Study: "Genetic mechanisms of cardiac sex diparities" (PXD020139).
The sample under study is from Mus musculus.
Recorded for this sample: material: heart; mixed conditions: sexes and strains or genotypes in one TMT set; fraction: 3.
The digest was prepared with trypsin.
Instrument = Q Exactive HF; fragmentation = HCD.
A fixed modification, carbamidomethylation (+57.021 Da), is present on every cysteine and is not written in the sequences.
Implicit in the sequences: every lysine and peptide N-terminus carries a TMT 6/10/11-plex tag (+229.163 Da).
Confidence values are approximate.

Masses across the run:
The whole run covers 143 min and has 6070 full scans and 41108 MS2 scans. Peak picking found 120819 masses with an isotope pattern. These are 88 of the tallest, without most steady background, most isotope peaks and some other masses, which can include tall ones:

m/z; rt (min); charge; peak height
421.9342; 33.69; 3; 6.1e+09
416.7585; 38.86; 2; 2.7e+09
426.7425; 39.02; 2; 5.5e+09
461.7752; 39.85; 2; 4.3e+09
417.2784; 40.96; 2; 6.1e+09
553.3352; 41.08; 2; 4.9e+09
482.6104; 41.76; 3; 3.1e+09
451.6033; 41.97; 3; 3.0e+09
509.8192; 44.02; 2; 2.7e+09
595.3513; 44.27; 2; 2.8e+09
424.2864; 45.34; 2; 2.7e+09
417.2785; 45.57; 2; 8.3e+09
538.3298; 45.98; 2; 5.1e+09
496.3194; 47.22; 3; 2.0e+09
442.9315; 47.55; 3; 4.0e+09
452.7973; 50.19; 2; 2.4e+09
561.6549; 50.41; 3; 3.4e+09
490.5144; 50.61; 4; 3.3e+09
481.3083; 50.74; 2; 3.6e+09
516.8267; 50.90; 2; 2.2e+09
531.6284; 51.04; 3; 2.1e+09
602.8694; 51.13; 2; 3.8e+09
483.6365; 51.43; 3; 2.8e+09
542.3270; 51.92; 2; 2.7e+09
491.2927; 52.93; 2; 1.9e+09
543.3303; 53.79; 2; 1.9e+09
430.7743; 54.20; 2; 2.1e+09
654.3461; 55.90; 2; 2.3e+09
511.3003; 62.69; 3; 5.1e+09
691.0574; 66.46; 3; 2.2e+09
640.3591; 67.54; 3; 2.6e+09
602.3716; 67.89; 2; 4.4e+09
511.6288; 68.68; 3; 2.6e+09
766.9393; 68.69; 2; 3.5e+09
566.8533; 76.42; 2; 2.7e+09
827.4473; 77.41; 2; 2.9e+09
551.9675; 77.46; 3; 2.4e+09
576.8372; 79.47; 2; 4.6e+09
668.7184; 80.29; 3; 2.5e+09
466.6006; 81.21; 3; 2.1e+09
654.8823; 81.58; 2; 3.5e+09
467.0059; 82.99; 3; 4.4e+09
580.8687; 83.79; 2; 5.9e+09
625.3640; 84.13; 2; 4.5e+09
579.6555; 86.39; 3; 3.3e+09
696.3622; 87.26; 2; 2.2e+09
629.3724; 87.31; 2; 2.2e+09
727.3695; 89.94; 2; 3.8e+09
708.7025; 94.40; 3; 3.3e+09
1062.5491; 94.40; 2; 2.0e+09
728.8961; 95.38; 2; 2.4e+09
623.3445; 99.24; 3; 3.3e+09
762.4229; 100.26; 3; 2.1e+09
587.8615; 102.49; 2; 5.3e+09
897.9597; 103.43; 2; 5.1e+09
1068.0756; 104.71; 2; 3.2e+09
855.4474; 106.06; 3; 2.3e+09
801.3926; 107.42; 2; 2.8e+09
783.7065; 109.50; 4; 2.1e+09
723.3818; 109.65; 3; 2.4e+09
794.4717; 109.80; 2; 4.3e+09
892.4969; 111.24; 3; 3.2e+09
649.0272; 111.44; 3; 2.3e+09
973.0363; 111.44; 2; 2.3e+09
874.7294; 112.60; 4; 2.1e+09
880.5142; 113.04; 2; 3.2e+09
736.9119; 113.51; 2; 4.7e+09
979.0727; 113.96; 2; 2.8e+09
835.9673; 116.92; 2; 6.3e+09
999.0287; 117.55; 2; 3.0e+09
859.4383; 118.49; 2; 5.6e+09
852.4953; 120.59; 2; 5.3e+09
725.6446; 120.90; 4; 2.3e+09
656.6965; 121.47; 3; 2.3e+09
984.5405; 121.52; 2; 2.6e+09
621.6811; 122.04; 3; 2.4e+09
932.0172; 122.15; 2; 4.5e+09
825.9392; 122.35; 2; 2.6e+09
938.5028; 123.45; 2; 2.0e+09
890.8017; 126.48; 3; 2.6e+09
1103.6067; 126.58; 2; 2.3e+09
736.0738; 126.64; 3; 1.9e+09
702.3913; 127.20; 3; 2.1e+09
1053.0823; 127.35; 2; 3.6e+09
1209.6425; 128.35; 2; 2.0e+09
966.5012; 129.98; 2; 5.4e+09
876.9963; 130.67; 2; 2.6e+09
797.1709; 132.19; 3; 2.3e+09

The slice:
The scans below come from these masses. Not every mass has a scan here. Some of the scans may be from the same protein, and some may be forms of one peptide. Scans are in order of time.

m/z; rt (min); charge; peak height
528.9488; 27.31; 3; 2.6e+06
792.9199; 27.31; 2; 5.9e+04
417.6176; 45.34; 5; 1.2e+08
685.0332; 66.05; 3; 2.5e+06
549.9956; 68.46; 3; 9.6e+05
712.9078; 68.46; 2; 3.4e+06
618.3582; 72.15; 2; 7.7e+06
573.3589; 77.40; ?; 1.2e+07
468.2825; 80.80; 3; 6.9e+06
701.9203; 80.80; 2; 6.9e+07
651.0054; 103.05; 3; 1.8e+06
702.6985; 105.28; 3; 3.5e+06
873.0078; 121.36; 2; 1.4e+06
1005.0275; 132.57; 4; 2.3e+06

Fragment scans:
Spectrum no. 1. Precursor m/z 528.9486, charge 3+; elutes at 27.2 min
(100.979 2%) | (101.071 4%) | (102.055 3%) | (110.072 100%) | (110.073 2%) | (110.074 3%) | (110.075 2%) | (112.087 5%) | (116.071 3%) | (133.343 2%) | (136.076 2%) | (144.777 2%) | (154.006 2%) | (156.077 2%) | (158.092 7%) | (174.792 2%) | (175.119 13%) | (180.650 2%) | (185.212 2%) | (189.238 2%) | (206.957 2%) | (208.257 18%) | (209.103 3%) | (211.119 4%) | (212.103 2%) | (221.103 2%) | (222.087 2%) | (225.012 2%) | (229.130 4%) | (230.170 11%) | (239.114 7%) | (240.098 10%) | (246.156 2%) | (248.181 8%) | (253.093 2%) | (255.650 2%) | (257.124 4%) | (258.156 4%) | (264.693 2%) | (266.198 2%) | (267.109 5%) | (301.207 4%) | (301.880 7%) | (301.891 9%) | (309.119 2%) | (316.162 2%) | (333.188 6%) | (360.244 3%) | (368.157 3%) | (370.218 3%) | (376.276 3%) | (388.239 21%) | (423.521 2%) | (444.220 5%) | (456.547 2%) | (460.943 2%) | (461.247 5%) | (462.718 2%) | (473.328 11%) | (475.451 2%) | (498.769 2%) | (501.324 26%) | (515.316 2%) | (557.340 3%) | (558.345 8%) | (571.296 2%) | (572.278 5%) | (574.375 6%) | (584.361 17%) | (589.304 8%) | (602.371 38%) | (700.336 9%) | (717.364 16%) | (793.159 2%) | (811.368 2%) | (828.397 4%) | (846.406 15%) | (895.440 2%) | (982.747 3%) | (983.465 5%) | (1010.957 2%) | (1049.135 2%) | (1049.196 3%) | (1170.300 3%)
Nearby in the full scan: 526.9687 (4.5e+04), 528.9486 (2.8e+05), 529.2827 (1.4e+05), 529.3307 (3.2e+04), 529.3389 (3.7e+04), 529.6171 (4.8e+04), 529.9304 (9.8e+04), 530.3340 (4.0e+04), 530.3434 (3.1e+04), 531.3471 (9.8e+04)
Peak labels:
m/z 101.071: imm Q
m/z 102.055: imm E
m/z 110.072: imm H
m/z 112.087: imm R-17
m/z 158.092: y1-17
m/z 175.119: y1
m/z 211.119: internal TH-28
m/z 221.103: internal TH-18
m/z 229.130: y2-17
m/z 230.170: whole tag
m/z 239.114: internal TH
m/z 246.156: y2
m/z 257.124: internal QQ
m/z 267.109: internal HE
m/z 301.207: b1
m/z 316.162: y3-17
m/z 333.188: y3
m/z 360.244: a2
m/z 368.157: internal THE
m/z 370.218: b5(2+)
m/z 388.239: b2
m/z 444.220: y4-17
m/z 461.247: y4
m/z 473.328: a3
m/z 498.769: b7(2+)
m/z 501.324: b3
m/z 571.296: y5-18
m/z 572.278: y5-17
m/z 574.375: a4
m/z 584.361: b4-18
m/z 589.304: y5
m/z 602.371: b4
m/z 700.336: y6-17
m/z 717.364: y6
m/z 828.397: y7-18
m/z 846.406: y7
m/z 983.465: y8
Likeliest peptide: ASLTHEQQQSAR - high

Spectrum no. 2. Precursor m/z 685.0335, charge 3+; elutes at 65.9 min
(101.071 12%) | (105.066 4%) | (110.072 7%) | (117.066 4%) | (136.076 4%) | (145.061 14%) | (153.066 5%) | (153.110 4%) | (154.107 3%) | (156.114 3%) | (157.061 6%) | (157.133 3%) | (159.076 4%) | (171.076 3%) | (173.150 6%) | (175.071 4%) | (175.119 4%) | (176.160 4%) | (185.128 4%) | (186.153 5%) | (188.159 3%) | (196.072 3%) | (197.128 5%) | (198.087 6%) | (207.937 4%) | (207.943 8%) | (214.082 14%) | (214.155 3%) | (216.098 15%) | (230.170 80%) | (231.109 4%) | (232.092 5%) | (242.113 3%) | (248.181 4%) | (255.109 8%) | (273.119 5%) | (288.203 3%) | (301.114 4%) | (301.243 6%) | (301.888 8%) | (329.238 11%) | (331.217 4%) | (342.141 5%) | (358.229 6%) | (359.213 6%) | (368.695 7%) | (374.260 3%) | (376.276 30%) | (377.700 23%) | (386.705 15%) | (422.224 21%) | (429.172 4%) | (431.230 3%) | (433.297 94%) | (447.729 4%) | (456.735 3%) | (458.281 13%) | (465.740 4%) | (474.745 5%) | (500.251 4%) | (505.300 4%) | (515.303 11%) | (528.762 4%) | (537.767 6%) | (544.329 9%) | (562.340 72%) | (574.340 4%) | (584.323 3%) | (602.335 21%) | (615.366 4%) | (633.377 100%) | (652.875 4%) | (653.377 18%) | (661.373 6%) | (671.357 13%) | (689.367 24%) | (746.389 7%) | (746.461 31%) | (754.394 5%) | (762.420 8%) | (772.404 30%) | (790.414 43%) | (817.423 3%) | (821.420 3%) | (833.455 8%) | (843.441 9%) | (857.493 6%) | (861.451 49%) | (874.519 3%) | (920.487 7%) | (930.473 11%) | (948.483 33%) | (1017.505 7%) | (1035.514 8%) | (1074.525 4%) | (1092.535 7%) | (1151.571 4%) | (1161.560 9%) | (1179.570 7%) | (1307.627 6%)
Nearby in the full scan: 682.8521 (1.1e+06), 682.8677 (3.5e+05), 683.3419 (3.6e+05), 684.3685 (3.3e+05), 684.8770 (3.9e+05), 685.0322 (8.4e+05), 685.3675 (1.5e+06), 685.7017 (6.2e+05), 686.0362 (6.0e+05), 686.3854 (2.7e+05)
Peak labels:
m/z 101.071: imm Q
m/z 117.066: internal GS-28
m/z 145.061: internal GS
m/z 157.061: internal SS-18
m/z 157.133: internal LA-28
m/z 159.076: internal AS
m/z 175.071: internal SS
m/z 185.128: internal LA
m/z 198.087: internal SQ-18
m/z 214.082: internal GSS-18
m/z 216.098: internal SQ
m/z 230.170: whole tag
m/z 232.092: internal GSS
m/z 255.109: internal GSQ-18
m/z 273.119: internal GSQ
m/z 301.243: a1
m/z 329.238: b1
m/z 376.276: y1
m/z 433.297: y2
m/z 458.281: b2
m/z 515.303: b3
m/z 544.329: y3-18
m/z 562.340: y3
m/z 574.340: a4
m/z 584.323: b4-18
m/z 602.335: b4
m/z 615.366: y4-18
m/z 633.377: y4
m/z 661.373: a5
m/z 671.357: b5-18
m/z 689.367: b5
m/z 746.461: y5
m/z 762.420: a6
m/z 772.404: b6-18
m/z 790.414: b6
m/z 833.455: a7
m/z 843.441: b7-18
m/z 857.493: y6-17
m/z 861.451: b7
m/z 874.519: y6
m/z 920.487: a8
m/z 930.473: b8-18
m/z 948.483: b8
m/z 1017.505: b9-18
m/z 1035.514: b9
m/z 1074.525: b10-18
m/z 1092.535: b10
m/z 1151.571: a11
m/z 1161.560: b11-18
m/z 1179.570: b11
m/z 1307.627: b12
Likeliest peptide: VEGSSTASSGSQLAEGK - high

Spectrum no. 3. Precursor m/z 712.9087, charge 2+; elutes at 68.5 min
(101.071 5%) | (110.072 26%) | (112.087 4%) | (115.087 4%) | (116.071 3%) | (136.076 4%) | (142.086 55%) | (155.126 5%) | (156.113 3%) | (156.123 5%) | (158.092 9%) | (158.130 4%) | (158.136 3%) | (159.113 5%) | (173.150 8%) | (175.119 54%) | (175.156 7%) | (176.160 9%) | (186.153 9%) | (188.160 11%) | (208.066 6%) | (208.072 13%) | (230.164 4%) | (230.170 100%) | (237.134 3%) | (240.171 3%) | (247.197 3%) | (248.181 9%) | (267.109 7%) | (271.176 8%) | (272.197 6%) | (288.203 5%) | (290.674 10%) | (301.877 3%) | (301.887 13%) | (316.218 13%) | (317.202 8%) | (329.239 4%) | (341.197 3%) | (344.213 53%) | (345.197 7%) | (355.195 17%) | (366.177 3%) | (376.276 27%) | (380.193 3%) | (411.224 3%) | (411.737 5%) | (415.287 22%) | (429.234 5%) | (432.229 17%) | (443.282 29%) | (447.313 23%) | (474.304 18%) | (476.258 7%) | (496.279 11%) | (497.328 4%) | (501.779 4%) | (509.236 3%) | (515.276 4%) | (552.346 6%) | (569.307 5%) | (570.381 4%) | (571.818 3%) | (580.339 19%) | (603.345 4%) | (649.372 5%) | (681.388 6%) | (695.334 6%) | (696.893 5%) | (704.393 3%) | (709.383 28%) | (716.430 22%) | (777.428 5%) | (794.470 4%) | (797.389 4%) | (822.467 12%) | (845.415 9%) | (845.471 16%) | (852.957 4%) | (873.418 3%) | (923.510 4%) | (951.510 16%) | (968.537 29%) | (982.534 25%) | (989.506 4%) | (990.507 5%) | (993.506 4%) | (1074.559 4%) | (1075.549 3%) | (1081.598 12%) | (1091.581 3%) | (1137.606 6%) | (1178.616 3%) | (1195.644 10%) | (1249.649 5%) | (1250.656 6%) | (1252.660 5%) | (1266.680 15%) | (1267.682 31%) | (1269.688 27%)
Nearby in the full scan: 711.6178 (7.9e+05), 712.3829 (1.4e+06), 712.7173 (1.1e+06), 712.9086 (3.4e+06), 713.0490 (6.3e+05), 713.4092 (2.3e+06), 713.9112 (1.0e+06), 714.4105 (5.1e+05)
Peak labels:
m/z 110.072: imm H
m/z 112.087: imm R-17
m/z 158.092: y1-17
m/z 175.119: y1
m/z 230.170: whole tag
m/z 271.176: y2-17
m/z 288.203: y2
m/z 316.218: a1
m/z 344.213: b1
m/z 366.177: internal VHE
m/z 380.193: internal HEI
m/z 411.737: b5(2+)
m/z 415.287: a2
m/z 429.234: internal IIDS
m/z 443.282: b2
m/z 552.346: a3
m/z 569.307: b8(2+)
m/z 580.339: b3
m/z 603.345: y5
m/z 681.388: a4
m/z 704.393: precursor-17(2+)
m/z 709.383: b4
m/z 716.430: y6
m/z 794.470: a5
m/z 822.467: b5
m/z 845.471: y7
m/z 982.534: y8
m/z 1081.598: y9
m/z 1137.606: b8
Likeliest peptide: NVHEIIDSLR - medium / NVEHIIDSLR - very low

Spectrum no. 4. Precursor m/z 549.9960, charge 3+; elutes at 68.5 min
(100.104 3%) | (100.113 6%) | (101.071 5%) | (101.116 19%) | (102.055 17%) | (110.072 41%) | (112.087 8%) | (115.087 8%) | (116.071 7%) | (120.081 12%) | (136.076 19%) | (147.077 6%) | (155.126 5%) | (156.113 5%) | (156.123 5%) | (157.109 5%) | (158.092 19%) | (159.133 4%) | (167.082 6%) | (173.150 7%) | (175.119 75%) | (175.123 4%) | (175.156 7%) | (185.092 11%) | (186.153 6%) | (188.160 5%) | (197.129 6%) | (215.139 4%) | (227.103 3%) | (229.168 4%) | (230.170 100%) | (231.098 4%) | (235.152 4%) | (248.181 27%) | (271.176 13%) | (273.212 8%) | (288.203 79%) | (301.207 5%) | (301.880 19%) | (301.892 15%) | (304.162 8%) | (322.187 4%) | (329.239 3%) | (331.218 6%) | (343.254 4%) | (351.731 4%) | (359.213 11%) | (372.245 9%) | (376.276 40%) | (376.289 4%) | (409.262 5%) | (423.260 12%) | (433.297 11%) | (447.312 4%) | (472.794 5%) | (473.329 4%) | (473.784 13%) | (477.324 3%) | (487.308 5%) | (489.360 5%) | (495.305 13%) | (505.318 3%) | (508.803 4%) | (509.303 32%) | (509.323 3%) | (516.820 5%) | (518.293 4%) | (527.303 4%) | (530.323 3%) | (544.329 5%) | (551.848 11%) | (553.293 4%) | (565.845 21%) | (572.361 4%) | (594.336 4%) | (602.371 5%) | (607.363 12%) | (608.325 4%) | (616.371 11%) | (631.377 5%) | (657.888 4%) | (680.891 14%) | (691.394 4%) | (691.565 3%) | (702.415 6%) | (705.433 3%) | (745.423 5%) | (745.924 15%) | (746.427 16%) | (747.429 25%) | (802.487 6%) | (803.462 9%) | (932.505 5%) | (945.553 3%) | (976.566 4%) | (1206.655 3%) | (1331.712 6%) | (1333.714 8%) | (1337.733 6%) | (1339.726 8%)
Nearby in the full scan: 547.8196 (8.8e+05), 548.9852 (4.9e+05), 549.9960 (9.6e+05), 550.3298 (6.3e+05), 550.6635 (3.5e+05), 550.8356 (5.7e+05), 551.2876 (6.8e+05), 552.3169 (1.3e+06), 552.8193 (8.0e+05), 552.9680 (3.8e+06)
Peak labels:
m/z 102.055: imm E
m/z 112.087: imm R-17
m/z 157.109: y1-18
m/z 158.092: y1-17
m/z 175.119: y1
m/z 230.170: whole tag
m/z 271.176: y2-17
m/z 288.203: y2
m/z 331.218: a1
m/z 359.213: b1
m/z 423.260: b3(2+)
m/z 473.784: b4(2+)
m/z 509.303: b5(2+)
m/z 518.293: y4
m/z 565.845: b6(2+)
m/z 607.363: b7-18(2+)
m/z 616.371: b7(2+)
m/z 631.377: y5
m/z 680.891: b8(2+)
m/z 702.415: y6
m/z 803.462: y7
m/z 932.505: y8
Likeliest peptide: EKETALTELR - high

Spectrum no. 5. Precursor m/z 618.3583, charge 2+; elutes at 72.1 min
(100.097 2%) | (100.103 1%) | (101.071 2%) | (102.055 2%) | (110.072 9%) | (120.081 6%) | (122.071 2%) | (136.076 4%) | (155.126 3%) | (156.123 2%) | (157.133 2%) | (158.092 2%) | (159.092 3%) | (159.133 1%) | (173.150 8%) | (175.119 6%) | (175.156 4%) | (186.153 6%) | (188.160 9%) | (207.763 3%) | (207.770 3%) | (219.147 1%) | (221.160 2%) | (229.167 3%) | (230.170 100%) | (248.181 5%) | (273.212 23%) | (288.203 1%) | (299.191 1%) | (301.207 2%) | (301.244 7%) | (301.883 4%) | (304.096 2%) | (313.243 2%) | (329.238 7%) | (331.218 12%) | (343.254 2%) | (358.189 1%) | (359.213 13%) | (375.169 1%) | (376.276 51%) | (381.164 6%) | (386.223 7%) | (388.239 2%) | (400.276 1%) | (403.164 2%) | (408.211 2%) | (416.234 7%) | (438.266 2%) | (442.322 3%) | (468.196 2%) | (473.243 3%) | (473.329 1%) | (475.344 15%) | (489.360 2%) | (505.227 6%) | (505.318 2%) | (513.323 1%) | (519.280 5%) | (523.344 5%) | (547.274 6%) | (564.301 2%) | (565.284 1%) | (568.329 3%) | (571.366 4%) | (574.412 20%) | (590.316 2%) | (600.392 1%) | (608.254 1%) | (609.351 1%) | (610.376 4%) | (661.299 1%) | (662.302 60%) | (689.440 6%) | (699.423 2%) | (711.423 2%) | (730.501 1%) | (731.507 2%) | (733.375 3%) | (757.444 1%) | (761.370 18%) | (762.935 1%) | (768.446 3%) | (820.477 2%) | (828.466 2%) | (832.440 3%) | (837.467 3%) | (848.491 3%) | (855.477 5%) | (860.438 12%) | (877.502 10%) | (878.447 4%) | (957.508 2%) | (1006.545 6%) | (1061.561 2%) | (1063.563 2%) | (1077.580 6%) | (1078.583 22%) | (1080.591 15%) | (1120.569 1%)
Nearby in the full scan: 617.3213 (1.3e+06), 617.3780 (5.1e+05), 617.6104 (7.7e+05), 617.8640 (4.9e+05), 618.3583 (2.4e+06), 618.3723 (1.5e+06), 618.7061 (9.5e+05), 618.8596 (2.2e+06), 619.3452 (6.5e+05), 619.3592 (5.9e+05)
Peak labels:
m/z 102.055: imm E
m/z 230.170: whole tag
m/z 304.096: internal GMD
m/z 331.218: a1
m/z 359.213: b1
m/z 376.276: y1
m/z 388.239: a2
m/z 403.164: internal GMDV
m/z 416.234: b2
m/z 475.344: y2
m/z 519.280: a3
m/z 547.274: b3
m/z 574.412: y3
m/z 609.351: precursor-18(2+)
m/z 662.302: b4
m/z 689.440: y4
m/z 733.375: a5
m/z 761.370: b5
m/z 820.477: y5
m/z 832.440: a6
m/z 860.438: b6
m/z 877.502: y6
Likeliest peptide: EGMDVVK - high

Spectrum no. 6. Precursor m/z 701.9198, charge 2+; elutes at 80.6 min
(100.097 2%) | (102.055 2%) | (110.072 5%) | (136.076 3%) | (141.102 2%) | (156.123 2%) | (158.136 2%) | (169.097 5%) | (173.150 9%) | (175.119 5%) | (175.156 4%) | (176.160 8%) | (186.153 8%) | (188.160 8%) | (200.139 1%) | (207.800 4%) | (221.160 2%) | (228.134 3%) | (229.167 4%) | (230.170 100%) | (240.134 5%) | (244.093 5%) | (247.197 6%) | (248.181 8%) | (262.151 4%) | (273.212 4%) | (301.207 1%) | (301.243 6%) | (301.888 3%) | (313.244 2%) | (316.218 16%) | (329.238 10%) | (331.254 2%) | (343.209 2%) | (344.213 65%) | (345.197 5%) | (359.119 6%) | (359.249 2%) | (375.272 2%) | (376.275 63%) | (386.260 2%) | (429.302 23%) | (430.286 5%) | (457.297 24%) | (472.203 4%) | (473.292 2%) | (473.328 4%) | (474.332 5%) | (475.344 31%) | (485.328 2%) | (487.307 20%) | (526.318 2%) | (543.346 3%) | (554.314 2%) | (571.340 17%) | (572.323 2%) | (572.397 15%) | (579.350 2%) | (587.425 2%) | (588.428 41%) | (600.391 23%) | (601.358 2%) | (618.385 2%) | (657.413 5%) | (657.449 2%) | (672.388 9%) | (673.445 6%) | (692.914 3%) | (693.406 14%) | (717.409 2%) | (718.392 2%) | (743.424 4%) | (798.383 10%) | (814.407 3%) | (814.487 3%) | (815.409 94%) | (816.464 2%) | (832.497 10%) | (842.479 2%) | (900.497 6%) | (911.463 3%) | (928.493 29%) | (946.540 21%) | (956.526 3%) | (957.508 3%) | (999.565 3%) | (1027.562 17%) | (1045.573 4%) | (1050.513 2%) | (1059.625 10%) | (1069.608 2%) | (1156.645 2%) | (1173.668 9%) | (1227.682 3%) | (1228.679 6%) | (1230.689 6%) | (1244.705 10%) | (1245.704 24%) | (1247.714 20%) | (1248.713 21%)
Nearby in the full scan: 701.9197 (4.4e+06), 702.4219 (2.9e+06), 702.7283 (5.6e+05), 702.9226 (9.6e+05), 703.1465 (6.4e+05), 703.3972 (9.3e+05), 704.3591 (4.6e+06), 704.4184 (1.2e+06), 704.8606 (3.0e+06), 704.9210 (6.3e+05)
Peak labels:
m/z 102.055: imm E
m/z 200.139: internal IN-28
m/z 228.134: internal IN
m/z 230.170: whole tag
m/z 244.093: internal NE
m/z 316.218: a1
m/z 344.213: b1
m/z 359.119: internal NED
m/z 359.249: y1-17
m/z 376.275: y1
m/z 429.302: a2
m/z 457.297: b2
m/z 472.203: internal INED
m/z 475.344: y2
m/z 543.346: a3
m/z 554.314: b3-17
m/z 571.340: b3
m/z 588.428: y3
m/z 692.914: precursor-18(2+)
m/z 693.406: precursor-17(2+)
m/z 798.383: b5-17
m/z 814.487: y5-18
m/z 815.409: b5
m/z 832.497: y5
m/z 900.497: a6
m/z 911.463: b6-17
m/z 928.493: b6
m/z 946.540: y6
m/z 999.565: a7
m/z 1027.562: b7
m/z 1059.625: y7
Likeliest peptide: NINEDIVK - high

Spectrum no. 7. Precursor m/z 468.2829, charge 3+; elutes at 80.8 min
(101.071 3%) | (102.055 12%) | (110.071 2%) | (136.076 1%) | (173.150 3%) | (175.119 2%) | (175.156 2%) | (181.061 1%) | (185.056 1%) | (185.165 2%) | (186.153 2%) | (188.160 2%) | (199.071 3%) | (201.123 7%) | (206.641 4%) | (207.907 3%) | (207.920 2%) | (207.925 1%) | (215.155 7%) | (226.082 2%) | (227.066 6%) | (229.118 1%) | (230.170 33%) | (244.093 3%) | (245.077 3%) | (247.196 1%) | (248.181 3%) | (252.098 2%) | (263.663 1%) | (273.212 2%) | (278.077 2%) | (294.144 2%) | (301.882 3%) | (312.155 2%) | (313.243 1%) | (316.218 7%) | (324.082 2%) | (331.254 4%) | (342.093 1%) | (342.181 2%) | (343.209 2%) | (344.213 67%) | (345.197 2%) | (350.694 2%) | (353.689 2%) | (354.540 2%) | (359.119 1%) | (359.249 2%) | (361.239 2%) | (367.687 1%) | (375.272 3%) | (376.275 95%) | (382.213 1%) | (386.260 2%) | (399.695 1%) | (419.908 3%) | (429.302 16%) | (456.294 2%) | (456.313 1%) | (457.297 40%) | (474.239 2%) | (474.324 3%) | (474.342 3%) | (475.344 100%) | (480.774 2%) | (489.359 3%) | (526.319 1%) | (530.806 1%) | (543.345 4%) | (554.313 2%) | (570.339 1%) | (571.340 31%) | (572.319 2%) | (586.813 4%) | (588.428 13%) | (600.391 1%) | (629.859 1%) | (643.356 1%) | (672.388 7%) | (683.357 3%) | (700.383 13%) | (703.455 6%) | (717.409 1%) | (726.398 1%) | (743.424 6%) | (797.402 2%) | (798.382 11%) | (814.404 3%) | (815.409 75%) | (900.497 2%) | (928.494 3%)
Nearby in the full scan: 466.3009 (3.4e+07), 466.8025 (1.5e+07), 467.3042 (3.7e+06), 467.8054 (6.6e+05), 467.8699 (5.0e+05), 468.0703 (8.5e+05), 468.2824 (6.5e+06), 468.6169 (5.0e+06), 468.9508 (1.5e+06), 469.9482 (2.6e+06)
The same neutral mass as scan 6, in a different charge state and at about the same time. Recurring here: scan 6's b1, b2, b3, b5, b6, y1, y2 and y3.
Peak labels:
m/z 102.055: imm E
m/z 201.123: internal DI-28
m/z 226.082: internal NE-18
m/z 227.066: internal ED-18
m/z 229.118: internal DI
m/z 230.170: whole tag
m/z 244.093: internal NE
m/z 245.077: internal ED
m/z 316.218: a1
m/z 344.213: b1
m/z 359.119: internal NED
m/z 359.249: y1-17
m/z 376.275: y1
m/z 429.302: a2
m/z 457.297: b2
m/z 475.344: y2
m/z 543.345: a3
m/z 554.313: b3-17
m/z 571.340: b3
m/z 588.428: y3
m/z 672.388: a4
m/z 683.357: b4-17
m/z 700.383: b4
m/z 703.455: y4
m/z 797.402: b5-18
m/z 798.382: b5-17
m/z 815.409: b5
m/z 900.497: a6
m/z 928.494: b6
Likeliest peptide: NINEDIVK - high

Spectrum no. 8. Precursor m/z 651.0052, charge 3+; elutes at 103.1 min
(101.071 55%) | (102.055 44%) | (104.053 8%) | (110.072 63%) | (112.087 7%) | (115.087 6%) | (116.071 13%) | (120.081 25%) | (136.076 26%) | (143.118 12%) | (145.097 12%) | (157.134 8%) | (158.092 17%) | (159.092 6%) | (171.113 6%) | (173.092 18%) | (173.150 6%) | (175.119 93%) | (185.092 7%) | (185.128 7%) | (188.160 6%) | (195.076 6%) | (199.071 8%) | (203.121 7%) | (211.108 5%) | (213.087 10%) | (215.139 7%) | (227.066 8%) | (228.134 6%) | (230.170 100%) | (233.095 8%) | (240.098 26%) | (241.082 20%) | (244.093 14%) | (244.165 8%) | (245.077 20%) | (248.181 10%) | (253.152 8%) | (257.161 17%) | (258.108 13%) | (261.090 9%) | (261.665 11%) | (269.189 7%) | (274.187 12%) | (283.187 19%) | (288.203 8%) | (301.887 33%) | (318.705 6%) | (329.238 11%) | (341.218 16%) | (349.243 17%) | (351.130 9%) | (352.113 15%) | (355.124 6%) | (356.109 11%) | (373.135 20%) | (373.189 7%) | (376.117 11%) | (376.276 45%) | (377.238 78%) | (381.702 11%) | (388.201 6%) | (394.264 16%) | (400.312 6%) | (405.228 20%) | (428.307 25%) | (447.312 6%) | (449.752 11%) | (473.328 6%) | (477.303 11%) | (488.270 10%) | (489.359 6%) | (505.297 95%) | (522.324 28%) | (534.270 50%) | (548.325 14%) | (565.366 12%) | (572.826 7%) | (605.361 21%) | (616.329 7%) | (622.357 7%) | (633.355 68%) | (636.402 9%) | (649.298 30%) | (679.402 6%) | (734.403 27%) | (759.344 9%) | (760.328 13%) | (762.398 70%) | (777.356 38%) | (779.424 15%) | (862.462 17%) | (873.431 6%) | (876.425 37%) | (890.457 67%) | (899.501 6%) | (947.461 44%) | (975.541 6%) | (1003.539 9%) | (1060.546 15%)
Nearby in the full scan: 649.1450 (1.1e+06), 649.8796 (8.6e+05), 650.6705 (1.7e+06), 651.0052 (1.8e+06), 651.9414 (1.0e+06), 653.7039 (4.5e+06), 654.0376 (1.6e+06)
Peak labels:
m/z 101.071: imm Q
m/z 102.055: imm E
m/z 104.053: imm M
m/z 112.087: imm R-17
m/z 120.081: imm F
m/z 143.118: internal AV-28
m/z 157.134: internal LA-28
m/z 158.092: y1-17
m/z 171.113: internal AV
m/z 175.119: y1
m/z 185.128: internal LA
m/z 227.066: internal DE-18
m/z 228.134: internal VQ
m/z 230.170: whole tag
m/z 233.095: internal EM-28
m/z 240.098: internal QE-18
m/z 244.093: internal QD
m/z 245.077: internal DE
m/z 257.161: y2-17
m/z 258.108: internal QE
m/z 261.090: internal EM
m/z 274.187: y2
m/z 349.243: a1
m/z 355.124: internal QDE-18
m/z 373.135: internal QDE
m/z 376.117: internal DEM
m/z 377.238: b1
m/z 388.201: y3-17
m/z 405.228: y3
m/z 477.303: a2
m/z 488.270: b2-17
m/z 505.297: b2
m/z 534.270: y4
m/z 605.361: a3
m/z 616.329: b3-17
m/z 633.355: b3
m/z 649.298: y5
m/z 734.403: a4
m/z 759.344: y6-18
m/z 760.328: y6-17
m/z 762.398: b4
m/z 777.356: y6
m/z 862.462: a5
m/z 873.431: b5-17
m/z 876.425: y7
m/z 890.457: b5
m/z 947.461: y8
m/z 975.541: a6
m/z 1003.539: b6
m/z 1060.546: y9
Likeliest peptide: FQQEQLAVQDEMVR isolated at M+1 - high

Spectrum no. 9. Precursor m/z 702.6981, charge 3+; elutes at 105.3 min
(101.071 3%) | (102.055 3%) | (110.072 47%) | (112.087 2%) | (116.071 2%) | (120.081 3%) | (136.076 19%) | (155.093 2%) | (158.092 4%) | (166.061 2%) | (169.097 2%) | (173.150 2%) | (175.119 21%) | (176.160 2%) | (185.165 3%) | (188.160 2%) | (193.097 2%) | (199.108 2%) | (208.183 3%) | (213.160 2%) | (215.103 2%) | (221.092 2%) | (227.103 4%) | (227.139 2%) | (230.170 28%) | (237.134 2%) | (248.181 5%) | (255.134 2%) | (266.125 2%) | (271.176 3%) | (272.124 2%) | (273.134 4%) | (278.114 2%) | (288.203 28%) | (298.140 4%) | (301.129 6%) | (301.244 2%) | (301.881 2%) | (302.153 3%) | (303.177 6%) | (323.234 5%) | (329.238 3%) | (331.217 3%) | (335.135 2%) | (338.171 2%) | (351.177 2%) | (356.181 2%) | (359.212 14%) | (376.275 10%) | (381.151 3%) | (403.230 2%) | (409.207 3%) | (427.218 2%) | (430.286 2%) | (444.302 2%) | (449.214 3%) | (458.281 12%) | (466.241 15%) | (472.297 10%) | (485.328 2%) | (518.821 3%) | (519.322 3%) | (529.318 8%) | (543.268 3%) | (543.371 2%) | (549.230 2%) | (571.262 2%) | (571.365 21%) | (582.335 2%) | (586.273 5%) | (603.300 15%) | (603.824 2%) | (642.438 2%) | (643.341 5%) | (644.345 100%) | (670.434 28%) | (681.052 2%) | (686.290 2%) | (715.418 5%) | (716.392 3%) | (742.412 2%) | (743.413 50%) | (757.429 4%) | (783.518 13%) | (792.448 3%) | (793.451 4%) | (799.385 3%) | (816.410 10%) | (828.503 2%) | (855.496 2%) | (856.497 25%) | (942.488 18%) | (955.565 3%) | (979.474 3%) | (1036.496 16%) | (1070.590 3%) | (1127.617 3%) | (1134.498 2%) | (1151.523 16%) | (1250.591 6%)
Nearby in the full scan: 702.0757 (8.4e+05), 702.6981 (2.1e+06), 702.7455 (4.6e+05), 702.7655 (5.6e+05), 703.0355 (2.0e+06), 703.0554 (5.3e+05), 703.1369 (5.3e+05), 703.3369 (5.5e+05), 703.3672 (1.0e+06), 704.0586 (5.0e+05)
Peak labels:
m/z 102.055: imm E
m/z 110.072: imm H
m/z 112.087: imm R-17
m/z 136.076: imm Y
m/z 158.092: y1-17
m/z 175.119: y1
m/z 185.165: internal VL-28
m/z 193.097: internal GY-28
m/z 213.160: internal VL
m/z 215.103: internal DV
m/z 221.092: internal GY
m/z 230.170: whole tag
m/z 237.134: internal VH
m/z 272.124: internal VDG
m/z 273.134: internal HY-28
m/z 278.114: internal YN
m/z 301.129: internal HY
m/z 302.153: y5(2+)
m/z 303.177: y3
m/z 331.217: a1
m/z 335.135: internal GYN
m/z 351.177: internal NVH
m/z 359.212: b1
m/z 430.286: a2
m/z 449.214: y4-17
m/z 458.281: b2
m/z 466.241: y4
m/z 529.318: b3
m/z 586.273: y5-17
m/z 603.300: y5
m/z 644.345: b4
m/z 715.418: a5
m/z 743.413: b5
m/z 799.385: y7-17
m/z 816.410: y7
m/z 828.503: a6
m/z 856.497: b6
m/z 955.565: b7
m/z 979.474: y8
m/z 1036.496: y9
m/z 1070.590: b8
m/z 1127.617: b9
m/z 1134.498: y10-17
m/z 1151.523: y10
m/z 1250.591: y11
Likeliest peptide: EVADVLVDGYNVHYGAR - high

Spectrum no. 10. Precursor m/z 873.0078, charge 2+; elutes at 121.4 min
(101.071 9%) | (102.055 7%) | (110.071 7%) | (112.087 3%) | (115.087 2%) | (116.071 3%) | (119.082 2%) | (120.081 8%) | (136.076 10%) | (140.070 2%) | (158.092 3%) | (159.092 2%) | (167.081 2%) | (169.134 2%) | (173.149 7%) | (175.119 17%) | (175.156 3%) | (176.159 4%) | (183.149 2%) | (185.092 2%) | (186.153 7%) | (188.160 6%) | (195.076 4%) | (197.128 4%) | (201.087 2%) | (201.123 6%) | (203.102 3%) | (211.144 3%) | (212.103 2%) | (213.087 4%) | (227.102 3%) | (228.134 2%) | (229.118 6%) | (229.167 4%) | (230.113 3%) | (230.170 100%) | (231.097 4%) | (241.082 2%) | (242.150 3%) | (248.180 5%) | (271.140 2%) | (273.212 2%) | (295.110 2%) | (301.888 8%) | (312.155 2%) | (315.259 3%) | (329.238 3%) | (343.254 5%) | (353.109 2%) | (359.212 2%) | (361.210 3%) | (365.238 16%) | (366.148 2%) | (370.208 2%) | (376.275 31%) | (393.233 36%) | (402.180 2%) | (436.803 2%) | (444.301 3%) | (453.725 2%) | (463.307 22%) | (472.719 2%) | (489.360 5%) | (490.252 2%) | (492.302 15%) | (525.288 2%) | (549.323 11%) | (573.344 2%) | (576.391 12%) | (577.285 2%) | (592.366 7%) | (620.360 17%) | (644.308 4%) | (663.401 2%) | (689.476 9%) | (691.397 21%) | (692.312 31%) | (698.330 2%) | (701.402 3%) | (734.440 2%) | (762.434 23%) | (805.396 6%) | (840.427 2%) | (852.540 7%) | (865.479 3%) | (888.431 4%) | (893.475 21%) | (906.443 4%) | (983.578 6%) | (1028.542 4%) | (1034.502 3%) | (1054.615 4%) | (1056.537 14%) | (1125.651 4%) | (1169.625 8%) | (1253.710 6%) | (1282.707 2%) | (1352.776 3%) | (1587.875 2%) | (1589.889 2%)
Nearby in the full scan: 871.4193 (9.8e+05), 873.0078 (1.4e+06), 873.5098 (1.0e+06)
Peak labels:
m/z 136.076: imm Y
m/z 201.123: internal IS
m/z 228.134: internal VGA
m/z 230.170: whole tag
m/z 271.140: internal GAAA
m/z 295.110: internal MY
m/z 365.238: a1
m/z 366.148: internal AMY
m/z 376.275: y1
m/z 393.233: b1
m/z 463.307: y2
m/z 492.302: b2
m/z 549.323: b3
m/z 576.391: y3
m/z 592.366: a4
m/z 620.360: b4
m/z 663.401: a5
m/z 689.476: y4
m/z 691.397: b5
m/z 734.440: a6
m/z 762.434: b6
m/z 852.540: y5
m/z 865.479: a7
m/z 893.475: b7
m/z 983.578: y6
m/z 1028.542: a8
m/z 1054.615: y7
m/z 1056.537: b8
m/z 1125.651: y8
m/z 1169.625: b9
m/z 1253.710: y10
m/z 1282.707: b10
m/z 1352.776: y11
Likeliest peptide: YVGAAAMYLISK - high

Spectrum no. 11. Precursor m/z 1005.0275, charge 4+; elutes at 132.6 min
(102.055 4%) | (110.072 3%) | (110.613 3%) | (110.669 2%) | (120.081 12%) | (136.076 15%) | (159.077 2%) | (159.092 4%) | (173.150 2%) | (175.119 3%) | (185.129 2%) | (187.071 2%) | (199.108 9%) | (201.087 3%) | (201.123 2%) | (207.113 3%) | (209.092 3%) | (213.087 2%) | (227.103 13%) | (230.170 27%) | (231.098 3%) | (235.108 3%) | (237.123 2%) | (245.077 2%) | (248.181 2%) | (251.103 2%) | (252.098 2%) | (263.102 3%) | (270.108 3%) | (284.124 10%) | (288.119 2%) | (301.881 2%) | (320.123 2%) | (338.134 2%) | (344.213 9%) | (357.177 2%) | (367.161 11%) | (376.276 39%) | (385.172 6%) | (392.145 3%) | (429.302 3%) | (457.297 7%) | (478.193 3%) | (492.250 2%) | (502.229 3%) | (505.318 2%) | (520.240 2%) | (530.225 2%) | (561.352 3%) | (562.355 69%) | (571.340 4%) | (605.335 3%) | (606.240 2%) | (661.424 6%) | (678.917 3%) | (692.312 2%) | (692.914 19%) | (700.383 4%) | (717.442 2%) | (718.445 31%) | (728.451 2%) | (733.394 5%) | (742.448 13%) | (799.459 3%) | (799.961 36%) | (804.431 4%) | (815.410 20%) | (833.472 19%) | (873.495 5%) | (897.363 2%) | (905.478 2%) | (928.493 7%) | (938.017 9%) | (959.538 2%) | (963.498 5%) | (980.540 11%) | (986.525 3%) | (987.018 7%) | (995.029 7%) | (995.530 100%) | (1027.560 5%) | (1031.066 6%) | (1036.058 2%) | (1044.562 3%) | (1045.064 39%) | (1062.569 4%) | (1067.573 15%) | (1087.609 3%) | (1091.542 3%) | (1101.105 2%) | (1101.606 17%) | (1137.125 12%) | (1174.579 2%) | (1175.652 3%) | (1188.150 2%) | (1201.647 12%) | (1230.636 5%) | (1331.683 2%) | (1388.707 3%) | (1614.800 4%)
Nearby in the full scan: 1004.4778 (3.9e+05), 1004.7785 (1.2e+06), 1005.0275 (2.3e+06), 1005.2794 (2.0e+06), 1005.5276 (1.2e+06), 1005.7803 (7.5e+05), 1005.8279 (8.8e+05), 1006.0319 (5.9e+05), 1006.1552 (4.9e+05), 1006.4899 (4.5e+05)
Peak labels:
m/z 102.055: imm E
m/z 120.081: imm F
m/z 136.076: imm Y
m/z 159.077: internal GT
m/z 159.092: imm W
m/z 185.129: internal IA
m/z 187.071: internal EG
m/z 199.108: internal EP-28
m/z 201.087: internal AE
m/z 207.113: internal SF-28
m/z 209.092: internal EP-18
m/z 227.103: internal EP
m/z 230.170: whole tag
m/z 235.108: internal SF
m/z 245.077: internal ED
m/z 251.103: internal YS
m/z 263.102: internal DF
m/z 270.108: internal EGT-18
m/z 284.124: internal PEG
m/z 288.119: internal EGT
m/z 320.123: internal FDG
m/z 344.213: b1
m/z 357.177: internal INE
m/z 376.276: y1
m/z 385.172: internal PEGT
m/z 392.145: internal DFE
m/z 429.302: a2
m/z 457.297: b2
m/z 562.355: y2
m/z 571.340: b3
m/z 661.424: y3
m/z 692.914: b8(2+)
m/z 700.383: b4
m/z 718.445: y4
m/z 742.448: b9(2+)
m/z 799.961: b10(2+)
m/z 815.410: b5
m/z 833.472: y5
m/z 873.495: b11(2+)
m/z 928.493: b6
m/z 938.017: b12(2+)
m/z 980.540: y6
m/z 986.525: b13-18(2+)
m/z 987.018: b13-17(2+)
m/z 995.530: b13(2+)
m/z 1027.560: b7
m/z 1036.058: b14-18(2+)
m/z 1045.064: b14(2+)
m/z 1067.573: y7
m/z 1101.606: b15(2+)
m/z 1137.125: b16(2+)
m/z 1201.647: b17(2+)
m/z 1230.636: y8
m/z 1331.683: y9
m/z 1388.707: y10
m/z 1614.800: y12
Likeliest peptide: NINEDIVKVDFEDVIAEPEGTYSFDGVWK isolated at M+1 - high

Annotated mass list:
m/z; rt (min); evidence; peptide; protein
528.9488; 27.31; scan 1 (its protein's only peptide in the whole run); ASLTHEQQQSAR; Chchd6 (rests on one peptide)
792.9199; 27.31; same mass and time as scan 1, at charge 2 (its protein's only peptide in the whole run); ASLTHEQQQSAR; Chchd6 (rests on one peptide)
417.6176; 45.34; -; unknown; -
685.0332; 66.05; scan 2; VEGSSTASSGSQLAEGK; FAM120A
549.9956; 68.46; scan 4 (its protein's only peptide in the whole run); EKETALTELR; Pcnt (rests on one peptide)
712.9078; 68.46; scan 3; NVHEIIDSLR (uncertain); -
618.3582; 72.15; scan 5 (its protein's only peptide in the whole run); EGMDVVK; Ppif (rests on one peptide)
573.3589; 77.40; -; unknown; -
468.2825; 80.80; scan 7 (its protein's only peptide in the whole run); NINEDIVK; Cav3 (rests on one peptide)
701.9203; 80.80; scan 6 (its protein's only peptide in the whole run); NINEDIVK; Cav3 (rests on one peptide)
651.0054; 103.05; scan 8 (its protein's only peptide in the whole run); FQQEQLAVQDEMVR isolated at M+1; Chchd6 (rests on one peptide)
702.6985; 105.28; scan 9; EVADVLVDGYNVHYGAR; Clpb
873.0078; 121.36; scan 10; YVGAAAMYLISK; Ptges2
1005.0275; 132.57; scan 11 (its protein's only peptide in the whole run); NINEDIVKVDFEDVIAEPEGTYSFDGVWK isolated at M+1; Cav3 (rests on one peptide)

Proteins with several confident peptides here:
- Scans 1 and 8: 2 peptides of MICOS complex subunit Mic25 (Chchd6, Q91VN4). These scans cover residues 128-141 and 163-174 of its 273 residues.
- Scans 6, 7 and 11: 2 peptides of Caveolin-3 (Cav3, P51637). These scans cover residues 31-59 of its 151 residues.